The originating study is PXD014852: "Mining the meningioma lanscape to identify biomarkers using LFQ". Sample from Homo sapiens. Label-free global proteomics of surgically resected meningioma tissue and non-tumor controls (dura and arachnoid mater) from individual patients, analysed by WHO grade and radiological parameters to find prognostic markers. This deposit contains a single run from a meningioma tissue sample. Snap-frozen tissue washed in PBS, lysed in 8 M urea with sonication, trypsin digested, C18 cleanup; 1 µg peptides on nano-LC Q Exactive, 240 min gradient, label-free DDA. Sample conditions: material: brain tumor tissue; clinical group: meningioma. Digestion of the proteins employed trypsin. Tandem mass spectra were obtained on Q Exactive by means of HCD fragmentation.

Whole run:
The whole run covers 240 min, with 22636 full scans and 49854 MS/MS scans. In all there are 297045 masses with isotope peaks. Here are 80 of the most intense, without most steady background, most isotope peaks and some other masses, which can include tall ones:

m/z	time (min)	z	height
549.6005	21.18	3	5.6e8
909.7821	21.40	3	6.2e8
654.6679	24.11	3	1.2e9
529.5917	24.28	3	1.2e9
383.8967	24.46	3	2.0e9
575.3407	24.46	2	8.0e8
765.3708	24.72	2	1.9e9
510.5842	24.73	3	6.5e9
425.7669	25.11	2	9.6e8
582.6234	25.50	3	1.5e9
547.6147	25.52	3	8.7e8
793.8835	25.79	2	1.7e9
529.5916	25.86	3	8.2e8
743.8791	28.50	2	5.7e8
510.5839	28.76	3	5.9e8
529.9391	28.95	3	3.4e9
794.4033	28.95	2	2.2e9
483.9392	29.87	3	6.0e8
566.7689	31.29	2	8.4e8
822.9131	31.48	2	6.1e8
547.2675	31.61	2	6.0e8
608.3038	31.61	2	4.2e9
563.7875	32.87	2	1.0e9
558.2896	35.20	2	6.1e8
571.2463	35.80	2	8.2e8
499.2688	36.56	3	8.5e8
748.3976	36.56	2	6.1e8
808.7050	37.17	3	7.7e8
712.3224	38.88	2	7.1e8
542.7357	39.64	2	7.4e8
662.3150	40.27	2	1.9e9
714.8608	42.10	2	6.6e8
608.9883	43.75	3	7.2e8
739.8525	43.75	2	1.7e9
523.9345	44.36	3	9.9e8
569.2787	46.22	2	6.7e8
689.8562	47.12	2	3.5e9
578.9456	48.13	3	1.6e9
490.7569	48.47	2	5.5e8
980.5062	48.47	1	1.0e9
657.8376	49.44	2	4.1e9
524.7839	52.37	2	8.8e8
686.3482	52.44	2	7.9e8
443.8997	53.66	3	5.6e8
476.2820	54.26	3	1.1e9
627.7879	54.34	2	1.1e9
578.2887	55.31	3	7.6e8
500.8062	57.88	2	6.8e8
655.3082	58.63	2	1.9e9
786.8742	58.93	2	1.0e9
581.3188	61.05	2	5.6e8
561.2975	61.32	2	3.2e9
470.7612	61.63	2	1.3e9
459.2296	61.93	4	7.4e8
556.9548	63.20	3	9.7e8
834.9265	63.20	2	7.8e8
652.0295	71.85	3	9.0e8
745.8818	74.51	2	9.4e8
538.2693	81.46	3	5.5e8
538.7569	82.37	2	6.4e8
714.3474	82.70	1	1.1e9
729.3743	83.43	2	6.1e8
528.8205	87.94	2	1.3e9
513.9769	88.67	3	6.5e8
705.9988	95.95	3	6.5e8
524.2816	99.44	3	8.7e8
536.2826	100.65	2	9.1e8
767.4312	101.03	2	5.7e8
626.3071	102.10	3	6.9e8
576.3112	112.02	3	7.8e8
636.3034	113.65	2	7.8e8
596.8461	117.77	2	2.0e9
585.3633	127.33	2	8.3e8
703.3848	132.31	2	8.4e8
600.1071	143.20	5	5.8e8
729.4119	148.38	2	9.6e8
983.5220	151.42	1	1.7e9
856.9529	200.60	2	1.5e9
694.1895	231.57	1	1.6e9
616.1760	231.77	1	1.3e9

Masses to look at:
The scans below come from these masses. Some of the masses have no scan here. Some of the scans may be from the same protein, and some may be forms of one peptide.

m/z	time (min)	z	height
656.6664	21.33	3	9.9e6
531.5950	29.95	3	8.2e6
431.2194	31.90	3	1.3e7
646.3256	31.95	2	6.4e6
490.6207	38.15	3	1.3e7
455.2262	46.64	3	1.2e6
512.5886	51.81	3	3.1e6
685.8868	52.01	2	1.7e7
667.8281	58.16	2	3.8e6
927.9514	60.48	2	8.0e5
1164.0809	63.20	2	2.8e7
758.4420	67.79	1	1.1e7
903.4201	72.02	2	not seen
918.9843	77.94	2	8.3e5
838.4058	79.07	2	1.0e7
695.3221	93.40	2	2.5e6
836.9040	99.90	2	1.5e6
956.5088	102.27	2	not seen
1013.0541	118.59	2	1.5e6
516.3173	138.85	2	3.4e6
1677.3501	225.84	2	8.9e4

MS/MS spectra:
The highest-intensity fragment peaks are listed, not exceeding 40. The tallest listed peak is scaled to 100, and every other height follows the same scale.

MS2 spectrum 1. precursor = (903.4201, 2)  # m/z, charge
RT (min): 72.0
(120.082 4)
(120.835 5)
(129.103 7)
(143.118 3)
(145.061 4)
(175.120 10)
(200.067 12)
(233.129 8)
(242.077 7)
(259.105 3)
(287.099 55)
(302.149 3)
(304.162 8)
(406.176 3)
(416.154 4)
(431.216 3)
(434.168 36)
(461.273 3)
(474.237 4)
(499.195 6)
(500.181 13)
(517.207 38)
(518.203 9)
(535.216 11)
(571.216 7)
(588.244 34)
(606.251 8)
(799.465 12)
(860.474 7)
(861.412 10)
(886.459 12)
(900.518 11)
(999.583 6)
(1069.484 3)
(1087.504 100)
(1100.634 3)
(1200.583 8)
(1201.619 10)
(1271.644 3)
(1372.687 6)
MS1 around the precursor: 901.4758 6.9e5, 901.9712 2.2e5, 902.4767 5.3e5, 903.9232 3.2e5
Likeliest peptide: [Carbamidomethyl]-DNFTAIPEGTNGVEER, likely
From: Dihydropyrimidinase-related protein 3 (DPYSL3, Q14195), if the peptide is right
Explained peaks: 120.082 -> imm F | 145.061 -> a(1) | 175.120 -> y(1) | 259.105 -> a(2) | 287.099 -> b(2) | 304.162 -> y(2) | 406.176 -> a(3) | 416.154 -> b(3)-H2O | 434.168 -> b(3) | 517.207 -> b(4)-H2O | 535.216 -> b(4) | 588.244 -> b(5)-H2O | 606.251 -> b(5) | 861.412 -> y(8) | 1069.484 -> y(10)-H2O | 1087.504 -> y(10) | 1200.583 -> y(11) | 1271.644 -> y(12) | 1372.687 -> y(13)

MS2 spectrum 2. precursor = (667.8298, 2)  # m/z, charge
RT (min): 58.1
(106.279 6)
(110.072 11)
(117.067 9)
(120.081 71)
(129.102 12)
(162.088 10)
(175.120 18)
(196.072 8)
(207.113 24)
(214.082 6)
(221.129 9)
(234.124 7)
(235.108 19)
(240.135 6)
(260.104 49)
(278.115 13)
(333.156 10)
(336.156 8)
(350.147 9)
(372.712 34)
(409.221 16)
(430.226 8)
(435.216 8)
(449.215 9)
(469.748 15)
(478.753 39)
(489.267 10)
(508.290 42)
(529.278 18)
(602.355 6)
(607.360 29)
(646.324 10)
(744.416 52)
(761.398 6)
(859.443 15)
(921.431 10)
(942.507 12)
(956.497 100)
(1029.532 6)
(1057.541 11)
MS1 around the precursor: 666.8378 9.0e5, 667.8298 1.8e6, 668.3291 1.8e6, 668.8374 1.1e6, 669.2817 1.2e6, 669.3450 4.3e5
Likeliest peptide: [Carbamyl]-SFTPDHVVYAR, probable
From: Caveolae-associated protein 1 (CAVIN1, Q6NZI2)
Explained peaks: 110.072 -> imm H | 120.081 -> imm F | 175.120 -> y(1) | 207.113 -> int YA-CO | 235.108 -> int YA | 260.104 -> b(2)-H2O | 278.115 -> b(2) | 350.147 -> int PDH | 372.712 -> y(6)++ | 409.221 -> y(3) | 430.226 -> y(7)++ | 449.215 -> int PDHV | 469.748 -> y(8)-H2O++ | 478.753 -> y(8)++ | 508.290 -> y(4) | 529.278 -> y(9)++ | 607.360 -> y(5) | 744.416 -> y(6) | 859.443 -> y(7) | 956.497 -> y(8) | 1057.541 -> y(9)

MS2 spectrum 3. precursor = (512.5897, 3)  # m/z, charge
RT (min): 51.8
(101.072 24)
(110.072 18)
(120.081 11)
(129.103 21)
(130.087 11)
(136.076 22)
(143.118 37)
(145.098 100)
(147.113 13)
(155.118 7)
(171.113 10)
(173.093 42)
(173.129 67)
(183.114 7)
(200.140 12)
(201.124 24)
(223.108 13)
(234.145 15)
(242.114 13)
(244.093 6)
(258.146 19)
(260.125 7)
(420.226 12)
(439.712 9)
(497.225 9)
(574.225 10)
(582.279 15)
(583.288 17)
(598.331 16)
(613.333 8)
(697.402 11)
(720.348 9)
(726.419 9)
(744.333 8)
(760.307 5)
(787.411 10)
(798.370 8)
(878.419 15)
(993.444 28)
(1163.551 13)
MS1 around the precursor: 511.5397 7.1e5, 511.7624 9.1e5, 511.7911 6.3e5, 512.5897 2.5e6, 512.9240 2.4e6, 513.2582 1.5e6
Likeliest peptide: TASLGIDGTHYWSK, confident
From: Dihydropyrimidinase-related protein 3 (DPYSL3, Q14195)
Explained peaks: 110.072 -> imm H | 129.103 -> y(1)-H2O | 130.087 -> y(1)-NH3 | 136.076 -> imm Y | 143.118 -> int LG-CO | 145.098 -> a(2) | 147.113 -> y(1) | 171.113 -> int LG | 173.093 -> b(2) | 173.129 -> int SL-CO | 183.114 -> int SL-H2O | 201.124 -> int SL | 234.145 -> y(2) | 242.114 -> b(3)-H2O | 258.146 -> int SLG | 260.125 -> b(3) | 420.226 -> y(3) | 439.712 -> y(7)++ | 497.225 -> y(8)++ | 582.279 -> y(10)++ | 583.288 -> y(4) | 720.348 -> y(5) | 878.419 -> y(7) | 993.444 -> y(8) | 1163.551 -> y(10)

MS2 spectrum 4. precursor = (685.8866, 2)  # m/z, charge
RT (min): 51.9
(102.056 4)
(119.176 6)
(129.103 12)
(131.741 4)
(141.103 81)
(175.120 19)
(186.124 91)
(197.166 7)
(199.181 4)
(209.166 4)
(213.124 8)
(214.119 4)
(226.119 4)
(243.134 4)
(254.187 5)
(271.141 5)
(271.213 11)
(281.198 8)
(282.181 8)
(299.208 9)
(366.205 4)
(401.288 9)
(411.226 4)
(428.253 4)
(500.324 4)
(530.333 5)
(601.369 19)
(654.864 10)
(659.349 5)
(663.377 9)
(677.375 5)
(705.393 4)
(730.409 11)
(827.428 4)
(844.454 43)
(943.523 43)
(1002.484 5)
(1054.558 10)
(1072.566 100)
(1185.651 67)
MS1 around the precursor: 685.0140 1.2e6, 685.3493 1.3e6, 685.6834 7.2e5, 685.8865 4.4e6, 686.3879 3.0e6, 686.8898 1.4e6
Likeliest peptide: [Carbamidomethyl]-KLEVNEAELLR, probable
From: Caveolae-associated protein 1 (CAVIN1, Q6NZI2)
Explained peaks: 102.056 -> imm E | 175.120 -> y(1) | 186.124 -> b(1) | 214.119 -> int VN | 243.134 -> int LE | 271.213 -> a(2) | 281.198 -> b(2)-H2O | 282.181 -> b(2)-NH3 | 299.208 -> b(2) | 401.288 -> y(3) | 411.226 -> b(3)-NH3 | 428.253 -> b(3) | 530.333 -> y(4) | 601.369 -> y(5) | 677.375 -> precursor-NH3++ | 730.409 -> y(6) | 827.428 -> y(7)-NH3 | 844.454 -> y(7) | 943.523 -> y(8) | 1054.558 -> y(9)-H2O | 1072.566 -> y(9) | 1185.651 -> y(10)

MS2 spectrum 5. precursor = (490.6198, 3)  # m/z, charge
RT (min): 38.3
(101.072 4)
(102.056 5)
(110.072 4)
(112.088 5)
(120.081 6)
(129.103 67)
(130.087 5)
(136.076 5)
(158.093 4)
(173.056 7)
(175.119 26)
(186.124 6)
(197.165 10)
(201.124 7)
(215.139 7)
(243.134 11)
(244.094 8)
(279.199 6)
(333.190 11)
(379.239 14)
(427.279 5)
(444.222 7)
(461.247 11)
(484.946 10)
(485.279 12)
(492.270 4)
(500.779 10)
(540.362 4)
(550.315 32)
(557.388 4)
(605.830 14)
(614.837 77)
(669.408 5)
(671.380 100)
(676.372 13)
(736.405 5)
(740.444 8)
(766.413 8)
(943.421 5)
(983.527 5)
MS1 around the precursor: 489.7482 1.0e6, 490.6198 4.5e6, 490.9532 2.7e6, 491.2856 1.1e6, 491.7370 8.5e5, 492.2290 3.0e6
Likeliest peptide: KLEVNEAELLRR, confident
From: Caveolae-associated protein 1 (CAVIN1, Q6NZI2)
Explained peaks: 102.056 -> imm E | 112.088 -> imm R-NH3 | 158.093 -> y(1)-NH3 | 175.119 -> y(1) | 215.139 -> int LE-CO | 243.134 -> int LE | 244.094 -> int NE | 279.199 -> y(4)++ | 379.239 -> y(6)++ | 427.279 -> y(3)-NH3 | 484.946 -> precursor-NH3+++ | 485.279 -> precursor-NH3+++ isotope | 492.270 -> y(8)-NH3++ | 500.779 -> y(8)++ | 540.362 -> y(4)-NH3 | 550.315 -> y(9)++ | 557.388 -> y(4) | 605.830 -> y(10)-H2O++ | 614.837 -> y(10)++ | 669.408 -> y(5)-NH3 | 671.380 -> y(11)++ | 740.444 -> y(6)-NH3 | 766.413 -> b(7)-H2O | 983.527 -> y(8)-NH3

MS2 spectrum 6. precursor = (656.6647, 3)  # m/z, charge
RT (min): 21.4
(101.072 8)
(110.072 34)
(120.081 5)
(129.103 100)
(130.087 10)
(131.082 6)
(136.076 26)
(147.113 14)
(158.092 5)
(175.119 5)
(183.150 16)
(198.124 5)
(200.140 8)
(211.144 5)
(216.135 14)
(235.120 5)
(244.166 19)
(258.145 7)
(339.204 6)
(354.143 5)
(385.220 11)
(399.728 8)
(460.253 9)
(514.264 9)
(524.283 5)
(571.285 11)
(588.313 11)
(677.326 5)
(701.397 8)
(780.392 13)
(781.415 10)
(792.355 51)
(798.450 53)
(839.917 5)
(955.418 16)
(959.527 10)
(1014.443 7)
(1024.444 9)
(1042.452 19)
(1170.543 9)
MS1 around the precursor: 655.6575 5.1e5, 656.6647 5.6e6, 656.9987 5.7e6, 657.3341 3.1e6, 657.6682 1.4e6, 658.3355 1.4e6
Likeliest peptide: RIDEYDYSKPIQGQQK, confident
From: Succinate dehydrogenase [ubiquinone] flavoprotein subunit, mitochondrial (SDHA, P31040)
Explained peaks: 101.072 -> imm Q | 129.103 -> y(1)-H2O | 130.087 -> y(1)-NH3 | 136.076 -> imm Y | 147.113 -> y(1) | 183.150 -> int PI-CO | 198.124 -> int SK-H2O | 211.144 -> int PI | 216.135 -> int SK | 258.145 -> y(2)-NH3 | 339.204 -> int PIQ | 385.220 -> b(3) | 399.728 -> y(7)++ | 460.253 -> y(4) | 514.264 -> b(4) | 524.283 -> int PIQGQ | 571.285 -> y(5)-NH3 | 588.313 -> y(5) | 677.326 -> b(5) | 701.397 -> y(6) | 792.355 -> b(6) | 798.450 -> y(7) | 955.418 -> b(7) | 1024.444 -> b(8)-H2O | 1042.452 -> b(8) | 1170.543 -> b(9)

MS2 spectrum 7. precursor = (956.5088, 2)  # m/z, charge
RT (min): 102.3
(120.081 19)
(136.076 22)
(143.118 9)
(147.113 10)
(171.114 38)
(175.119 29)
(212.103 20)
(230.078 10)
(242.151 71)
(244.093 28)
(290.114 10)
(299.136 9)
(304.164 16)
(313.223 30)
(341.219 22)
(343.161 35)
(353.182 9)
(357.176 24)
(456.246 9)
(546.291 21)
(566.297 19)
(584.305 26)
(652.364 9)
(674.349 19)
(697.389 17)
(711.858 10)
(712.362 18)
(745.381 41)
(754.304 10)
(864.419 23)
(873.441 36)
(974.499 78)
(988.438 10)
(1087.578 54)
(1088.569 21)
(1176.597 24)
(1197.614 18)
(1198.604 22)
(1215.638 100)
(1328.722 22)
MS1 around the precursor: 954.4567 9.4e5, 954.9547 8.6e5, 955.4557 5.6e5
Likeliest peptide: IGAVDQIQLTQAQLEER, confident
From: Caveolae-associated protein 1 (CAVIN1, Q6NZI2)
Explained peaks: 143.118 -> a(2) | 171.114 -> b(2) | 175.119 -> y(1) | 242.151 -> b(3) | 244.093 -> int DQ | 304.164 -> y(2) | 313.223 -> a(4) | 341.219 -> b(4) | 343.161 -> int VDQ | 357.176 -> int DQI | 456.246 -> b(5) | 546.291 -> y(4) | 566.297 -> b(6)-H2O | 584.305 -> b(6) | 674.349 -> y(5) | 697.389 -> b(7) | 745.381 -> y(6) | 873.441 -> y(7) | 974.499 -> y(8) | 1087.578 -> y(9) | 1198.604 -> y(10)-NH3 | 1215.638 -> y(10) | 1328.722 -> y(11)

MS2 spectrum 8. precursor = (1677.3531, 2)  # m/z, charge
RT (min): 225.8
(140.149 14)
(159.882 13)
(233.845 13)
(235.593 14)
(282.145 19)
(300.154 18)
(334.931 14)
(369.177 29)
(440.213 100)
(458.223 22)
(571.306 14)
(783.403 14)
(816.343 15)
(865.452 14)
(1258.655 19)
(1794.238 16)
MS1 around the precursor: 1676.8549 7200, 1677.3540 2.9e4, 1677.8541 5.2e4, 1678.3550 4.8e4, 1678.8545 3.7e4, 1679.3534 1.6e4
Likeliest peptide: [Acetyl]-ASVSALTEELDSITSELHAVEIQIQELTER, possible
From: ATP-dependent DNA helicase Q1 (RECQL, P46063), if the peptide is right
Explained peaks: 282.145 -> b(3)-H2O | 300.154 -> b(3) | 369.177 -> b(4)-H2O | 440.213 -> b(5)-H2O | 458.223 -> b(5) | 571.306 -> b(6) | 783.403 -> b(8)-H2O | 1258.655 -> y(10)

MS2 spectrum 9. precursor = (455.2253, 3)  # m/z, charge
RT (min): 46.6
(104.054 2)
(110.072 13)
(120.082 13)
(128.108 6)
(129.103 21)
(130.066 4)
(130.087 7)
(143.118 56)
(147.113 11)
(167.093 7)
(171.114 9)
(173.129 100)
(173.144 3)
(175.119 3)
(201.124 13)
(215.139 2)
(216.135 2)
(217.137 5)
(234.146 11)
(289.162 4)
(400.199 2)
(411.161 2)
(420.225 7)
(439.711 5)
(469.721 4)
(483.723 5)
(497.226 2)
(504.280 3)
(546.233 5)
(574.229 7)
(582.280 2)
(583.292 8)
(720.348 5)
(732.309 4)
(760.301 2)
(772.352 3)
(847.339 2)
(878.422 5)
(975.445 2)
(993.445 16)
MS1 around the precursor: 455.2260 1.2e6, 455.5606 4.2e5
Compared with scan 3, this peptide measures about 172.09 Da lighter. Recurring here: that scan's y(3), y(4), y(5), y(7), y(7)++, y(8), y(8)++ and y(10)++.
Likeliest peptide: SLGIDGTHYWSK, confident
From: Dihydropyrimidinase-related protein 3 (DPYSL3, Q14195)
Explained peaks: 110.072 -> imm H | 129.103 -> y(1)-H2O | 130.087 -> y(1)-NH3 | 143.118 -> int LG-CO | 147.113 -> y(1) | 171.114 -> int LG | 173.129 -> a(2) | 201.124 -> b(2) | 216.135 -> y(2)-H2O | 234.146 -> y(2) | 411.161 -> int DGTH | 420.225 -> y(3) | 439.711 -> y(7)++ | 497.226 -> y(8)++ | 582.280 -> y(10)++ | 583.292 -> y(4) | 720.348 -> y(5) | 878.422 -> y(7) | 993.445 -> y(8)

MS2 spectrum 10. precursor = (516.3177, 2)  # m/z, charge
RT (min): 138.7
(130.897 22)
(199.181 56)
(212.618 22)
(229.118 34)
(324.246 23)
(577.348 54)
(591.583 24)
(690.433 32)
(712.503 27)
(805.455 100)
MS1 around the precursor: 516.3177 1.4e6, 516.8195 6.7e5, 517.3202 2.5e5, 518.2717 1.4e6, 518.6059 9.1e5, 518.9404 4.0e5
Likeliest peptide: LLDLVVFGR, probable
From: Succinate dehydrogenase [ubiquinone] flavoprotein subunit, mitochondrial (SDHA, P31040)
Explained peaks: 199.181 -> a(2) | 229.118 -> int LD | 577.348 -> y(5) | 690.433 -> y(6) | 805.455 -> y(7)

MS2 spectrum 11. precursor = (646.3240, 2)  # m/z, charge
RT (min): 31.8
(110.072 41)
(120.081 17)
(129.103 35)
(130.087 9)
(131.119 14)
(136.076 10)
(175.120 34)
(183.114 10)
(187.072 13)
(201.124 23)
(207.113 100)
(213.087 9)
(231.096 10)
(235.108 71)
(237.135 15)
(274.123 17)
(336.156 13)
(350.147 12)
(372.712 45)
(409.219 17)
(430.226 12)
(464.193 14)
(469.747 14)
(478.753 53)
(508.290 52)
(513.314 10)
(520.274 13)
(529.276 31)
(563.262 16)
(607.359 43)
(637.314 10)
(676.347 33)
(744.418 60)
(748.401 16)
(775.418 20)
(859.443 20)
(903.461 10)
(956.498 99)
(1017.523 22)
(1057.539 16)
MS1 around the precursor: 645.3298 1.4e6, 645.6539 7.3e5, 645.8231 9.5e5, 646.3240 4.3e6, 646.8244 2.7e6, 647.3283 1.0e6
Against scan 2, the neutral mass is about 43.01 Da lighter. The peaks in common include that scan's y(6), y(6)++, y(7), y(7)++, y(8), y(8)++, y(9) and y(9)++. Moved by the same mass: scan 2's b(2) to 235.108.
Likeliest peptide: SFTPDHVVYAR, confident
From: Caveolae-associated protein 1 (CAVIN1, Q6NZI2)
Explained peaks: 110.072 -> imm H | 120.081 -> imm F | 136.076 -> imm Y | 175.120 -> y(1) | 207.113 -> a(2) | 213.087 -> int PD | 235.108 -> b(2) | 237.135 -> int HV | 336.156 -> b(3) | 350.147 -> int PDH | 372.712 -> y(6)++ | 409.219 -> y(3) | 430.226 -> y(7)++ | 469.747 -> y(8)-H2O++ | 478.753 -> y(8)++ | 508.290 -> y(4) | 520.274 -> y(9)-H2O++ | 529.276 -> y(9)++ | 607.359 -> y(5) | 744.418 -> y(6) | 859.443 -> y(7) | 956.498 -> y(8) | 1057.539 -> y(9)

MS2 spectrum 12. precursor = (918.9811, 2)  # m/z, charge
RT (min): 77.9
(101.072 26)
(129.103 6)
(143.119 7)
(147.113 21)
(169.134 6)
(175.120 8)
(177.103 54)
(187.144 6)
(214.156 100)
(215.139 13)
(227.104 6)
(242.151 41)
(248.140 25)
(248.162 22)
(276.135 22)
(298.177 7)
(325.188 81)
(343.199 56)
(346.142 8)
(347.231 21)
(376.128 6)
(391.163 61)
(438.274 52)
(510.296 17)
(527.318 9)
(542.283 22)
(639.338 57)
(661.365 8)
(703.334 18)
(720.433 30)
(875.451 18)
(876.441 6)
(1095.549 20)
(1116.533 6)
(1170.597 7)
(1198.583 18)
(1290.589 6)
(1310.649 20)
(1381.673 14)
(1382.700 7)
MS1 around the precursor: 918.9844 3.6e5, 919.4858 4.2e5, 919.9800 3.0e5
Likeliest peptide: [Carbamidomethyl]-AITIASQTNC[Carbamidomethyl]PLYVTK, likely
From: Dihydropyrimidinase-related protein 3 (DPYSL3, Q14195), if the peptide is right
Explained peaks: 101.072 -> a(1) | 129.103 -> y(1)-H2O | 147.113 -> y(1) | 187.144 -> int IT-CO | 214.156 -> a(2) | 215.139 -> int IT | 242.151 -> b(2) | 248.162 -> y(2) | 325.188 -> b(3)-H2O | 343.199 -> b(3) | 347.231 -> y(3) | 376.128 -> int TNC[Carbamidomethyl] | 438.274 -> b(4)-H2O | 510.296 -> y(4) | 527.318 -> b(5) | 720.433 -> y(6) | 1095.549 -> y(9) | 1310.649 -> y(11) | 1381.673 -> y(12)

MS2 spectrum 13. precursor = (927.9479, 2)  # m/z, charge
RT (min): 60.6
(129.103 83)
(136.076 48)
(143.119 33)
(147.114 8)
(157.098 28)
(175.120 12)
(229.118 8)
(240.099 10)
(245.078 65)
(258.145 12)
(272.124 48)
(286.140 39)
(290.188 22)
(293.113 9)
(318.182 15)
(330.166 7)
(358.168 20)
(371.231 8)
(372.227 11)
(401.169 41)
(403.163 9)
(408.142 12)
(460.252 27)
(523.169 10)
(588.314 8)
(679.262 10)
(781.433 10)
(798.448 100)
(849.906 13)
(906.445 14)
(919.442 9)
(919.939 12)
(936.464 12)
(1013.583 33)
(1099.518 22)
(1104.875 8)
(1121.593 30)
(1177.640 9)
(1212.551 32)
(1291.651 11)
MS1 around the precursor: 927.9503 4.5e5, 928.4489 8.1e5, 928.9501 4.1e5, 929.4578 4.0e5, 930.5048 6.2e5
Compared with scan 6, the neutral mass is about 113.09 Da lighter. Shared peaks include scan 6's y(1), y(4), y(5) and y(7). Shifted by that mass: that scan's b(3) to 272.124 (b(2) here), b(4) to 401.169 (b(3) here), b(6) to 679.262 (b(5) here).
Likeliest peptide: [Carbamyl]-IDEYDYSKPIQGQQK, probable
From: Succinate dehydrogenase [ubiquinone] flavoprotein subunit, mitochondrial (SDHA, P31040)
Explained peaks: 129.103 -> a(1) | 136.076 -> imm Y | 147.114 -> y(1) | 157.098 -> b(1) | 245.078 -> int DE | 258.145 -> y(2)-NH3 | 272.124 -> b(2) | 293.113 -> int EY | 401.169 -> b(3) | 408.142 -> int DEY | 460.252 -> y(4) | 523.169 -> int DEYD | 588.314 -> y(5) | 679.262 -> b(5) | 781.433 -> y(7)-NH3 | 798.448 -> y(7) | 849.906 -> y(14)++ | 919.442 -> precursor-NH3++ | 919.939 -> precursor-NH3++ isotope | 1013.583 -> y(9) | 1291.651 -> y(11)

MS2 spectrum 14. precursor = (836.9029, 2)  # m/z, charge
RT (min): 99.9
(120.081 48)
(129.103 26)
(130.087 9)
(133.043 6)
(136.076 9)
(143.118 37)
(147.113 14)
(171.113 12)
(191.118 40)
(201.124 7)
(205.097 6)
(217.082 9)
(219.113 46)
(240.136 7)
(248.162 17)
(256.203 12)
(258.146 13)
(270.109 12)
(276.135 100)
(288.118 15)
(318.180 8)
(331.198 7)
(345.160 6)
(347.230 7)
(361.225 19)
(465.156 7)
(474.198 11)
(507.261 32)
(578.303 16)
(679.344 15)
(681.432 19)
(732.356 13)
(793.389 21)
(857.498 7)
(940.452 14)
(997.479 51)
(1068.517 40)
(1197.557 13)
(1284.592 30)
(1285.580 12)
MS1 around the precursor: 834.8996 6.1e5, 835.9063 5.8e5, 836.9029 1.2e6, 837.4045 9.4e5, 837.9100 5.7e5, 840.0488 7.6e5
Likeliest peptide: AFGLSEAGFNTAC[Carbamidomethyl]VTK, confident
From: Succinate dehydrogenase [ubiquinone] flavoprotein subunit, mitochondrial (SDHA, P31040)
Explained peaks: 120.081 -> imm F | 129.103 -> y(1)-H2O | 130.087 -> y(1)-NH3 | 133.043 -> imm C(cam) | 143.118 -> int GL-CO | 147.113 -> y(1) | 171.113 -> int GL | 191.118 -> a(2) | 201.124 -> int LS | 205.097 -> int FG | 217.082 -> int SE | 219.113 -> b(2) | 240.136 -> int GLS-H2O | 248.162 -> y(2) | 258.146 -> int GLS | 270.109 -> int SEA-H2O | 276.135 -> b(3) | 288.118 -> int SEA | 318.180 -> int FGL | 347.230 -> y(3) | 507.261 -> y(4) | 578.303 -> y(5) | 679.344 -> y(6) | 793.389 -> y(7) | 940.452 -> y(8) | 997.479 -> y(9) | 1068.517 -> y(10) | 1197.557 -> y(11) | 1284.592 -> y(12)

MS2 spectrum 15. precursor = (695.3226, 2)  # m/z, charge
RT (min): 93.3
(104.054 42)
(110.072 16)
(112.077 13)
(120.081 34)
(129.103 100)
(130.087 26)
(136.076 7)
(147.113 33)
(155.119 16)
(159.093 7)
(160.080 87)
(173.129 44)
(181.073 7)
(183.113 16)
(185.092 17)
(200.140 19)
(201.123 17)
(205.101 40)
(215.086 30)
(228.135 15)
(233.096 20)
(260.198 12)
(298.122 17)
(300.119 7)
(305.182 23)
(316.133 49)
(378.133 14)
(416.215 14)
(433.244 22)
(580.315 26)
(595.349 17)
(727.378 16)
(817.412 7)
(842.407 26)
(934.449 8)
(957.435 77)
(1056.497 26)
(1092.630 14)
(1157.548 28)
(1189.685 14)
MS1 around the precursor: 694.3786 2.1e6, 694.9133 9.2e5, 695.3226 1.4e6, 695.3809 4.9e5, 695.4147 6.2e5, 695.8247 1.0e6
Likeliest peptide: MTTVDDFFQGTK, confident
From: Dihydropyrimidinase-related protein 3 (DPYSL3, Q14195)
Explained peaks: 104.054 -> imm M | 120.081 -> imm F | 129.103 -> y(1)-H2O | 130.087 -> y(1)-NH3 | 147.113 -> y(1) | 173.129 -> int TV-CO | 183.113 -> int TV-H2O | 201.123 -> int TV | 205.101 -> a(2) | 215.086 -> b(2)-H2O | 233.096 -> b(2) | 305.182 -> y(3) | 316.133 -> b(3)-H2O | 378.133 -> int DDF | 416.215 -> y(4)-NH3 | 433.244 -> y(4) | 580.315 -> y(5) | 727.378 -> y(6) | 842.407 -> y(7) | 957.435 -> y(8) | 1056.497 -> y(9) | 1157.548 -> y(10)

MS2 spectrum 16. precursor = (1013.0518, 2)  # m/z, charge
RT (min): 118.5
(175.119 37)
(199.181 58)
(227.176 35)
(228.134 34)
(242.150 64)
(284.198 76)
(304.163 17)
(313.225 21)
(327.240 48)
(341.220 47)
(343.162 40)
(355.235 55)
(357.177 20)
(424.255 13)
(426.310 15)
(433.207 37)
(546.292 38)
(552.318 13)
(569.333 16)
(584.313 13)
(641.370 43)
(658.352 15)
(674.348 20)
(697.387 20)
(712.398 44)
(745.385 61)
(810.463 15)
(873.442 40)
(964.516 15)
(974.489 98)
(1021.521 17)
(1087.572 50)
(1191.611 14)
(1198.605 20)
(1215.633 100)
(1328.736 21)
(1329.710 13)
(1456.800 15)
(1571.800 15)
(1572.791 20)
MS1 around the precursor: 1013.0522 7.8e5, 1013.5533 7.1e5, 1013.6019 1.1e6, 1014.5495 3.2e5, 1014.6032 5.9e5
Against scan 7, the neutral mass is about 113.09 Da heavier. The peaks in common include scan 7's y(4), y(5), y(6), y(7), y(8), y(9), y(10) and y(11). Moved by the same mass: scan 7's b(2) to 284.198 (b(3) here), b(3) to 355.235 (b(4) here), b(5) to 569.333 (b(6) here), b(6) to 697.387 (b(7) here), b(7) to 810.463 (b(8) here).
Likeliest peptide: IIGAVDQIQLTQAQLEER, confident
From: Caveolae-associated protein 1 (CAVIN1, Q6NZI2)
Explained peaks: 175.119 -> y(1) | 199.181 -> a(2) | 227.176 -> b(2) | 228.134 -> int GAV | 242.150 -> int QI | 284.198 -> b(3) | 304.163 -> y(2) | 327.240 -> a(4) | 341.220 -> int IGAV | 343.162 -> int VDQ | 355.235 -> b(4) | 357.177 -> int DQI | 433.207 -> y(3) | 546.292 -> y(4) | 569.333 -> b(6) | 674.348 -> y(5) | 697.387 -> b(7) | 745.385 -> y(6) | 810.463 -> b(8) | 873.442 -> y(7) | 974.489 -> y(8) | 1087.572 -> y(9) | 1198.605 -> y(10)-NH3 | 1215.633 -> y(10) | 1328.736 -> y(11) | 1456.800 -> y(12) | 1571.800 -> y(13) | 1572.791 -> y(13) isotope

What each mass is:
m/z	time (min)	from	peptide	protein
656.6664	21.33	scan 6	RIDEYDYSKPIQGQQK	SDHA
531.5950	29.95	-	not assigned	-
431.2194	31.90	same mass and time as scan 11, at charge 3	SFTPDHVVYAR	CAVIN1
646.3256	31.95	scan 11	SFTPDHVVYAR	CAVIN1
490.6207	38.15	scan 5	KLEVNEAELLRR	CAVIN1
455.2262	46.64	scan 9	SLGIDGTHYWSK	DPYSL3
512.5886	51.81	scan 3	TASLGIDGTHYWSK	DPYSL3
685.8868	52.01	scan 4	[Carbamidomethyl]-KLEVNEAELLR	CAVIN1
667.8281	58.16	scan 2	[Carbamyl]-SFTPDHVVYAR	CAVIN1
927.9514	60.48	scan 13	[Carbamyl]-IDEYDYSKPIQGQQK	SDHA
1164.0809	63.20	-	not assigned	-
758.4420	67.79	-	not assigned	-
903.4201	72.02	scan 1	[Carbamidomethyl]-DNFTAIPEGTNGVEER (uncertain)	DPYSL3, if the peptide is right
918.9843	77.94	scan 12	[Carbamidomethyl]-AITIASQTNC[Carbamidomethyl]PLYVTK (uncertain)	DPYSL3, if the peptide is right
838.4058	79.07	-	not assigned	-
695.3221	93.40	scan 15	MTTVDDFFQGTK	DPYSL3
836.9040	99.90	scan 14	AFGLSEAGFNTAC[Carbamidomethyl]VTK	SDHA
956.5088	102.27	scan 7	IGAVDQIQLTQAQLEER	CAVIN1
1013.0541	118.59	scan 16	IIGAVDQIQLTQAQLEER	CAVIN1
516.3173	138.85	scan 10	LLDLVVFGR	SDHA
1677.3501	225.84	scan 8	[Acetyl]-ASVSALTEELDSITSELHAVEIQIQELTER (uncertain)	RECQL, if the peptide is right

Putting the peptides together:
- Scans 2, 4, 5, 7, 11 and 16: 5 peptides of Caveolae-associated protein 1 (CAVIN1, Q6NZI2). These scans cover residues 61-78, 137-148 and 300-310 of its 390 residues.
- Scans 3, 9 and 15: 3 peptides of Dihydropyrimidinase-related protein 3 (DPYSL3, Q14195). These scans cover residues 83-94 and 280-293 of its 570 residues. Scans 1 and 12 may belong here too.
- Scans 6, 10, 13 and 14: 4 peptides of Succinate dehydrogenase [ubiquinone] flavoprotein subunit, mitochondrial (SDHA, P31040). These scans cover residues 77-92, 457-465 and 600-615 of its 664 residues.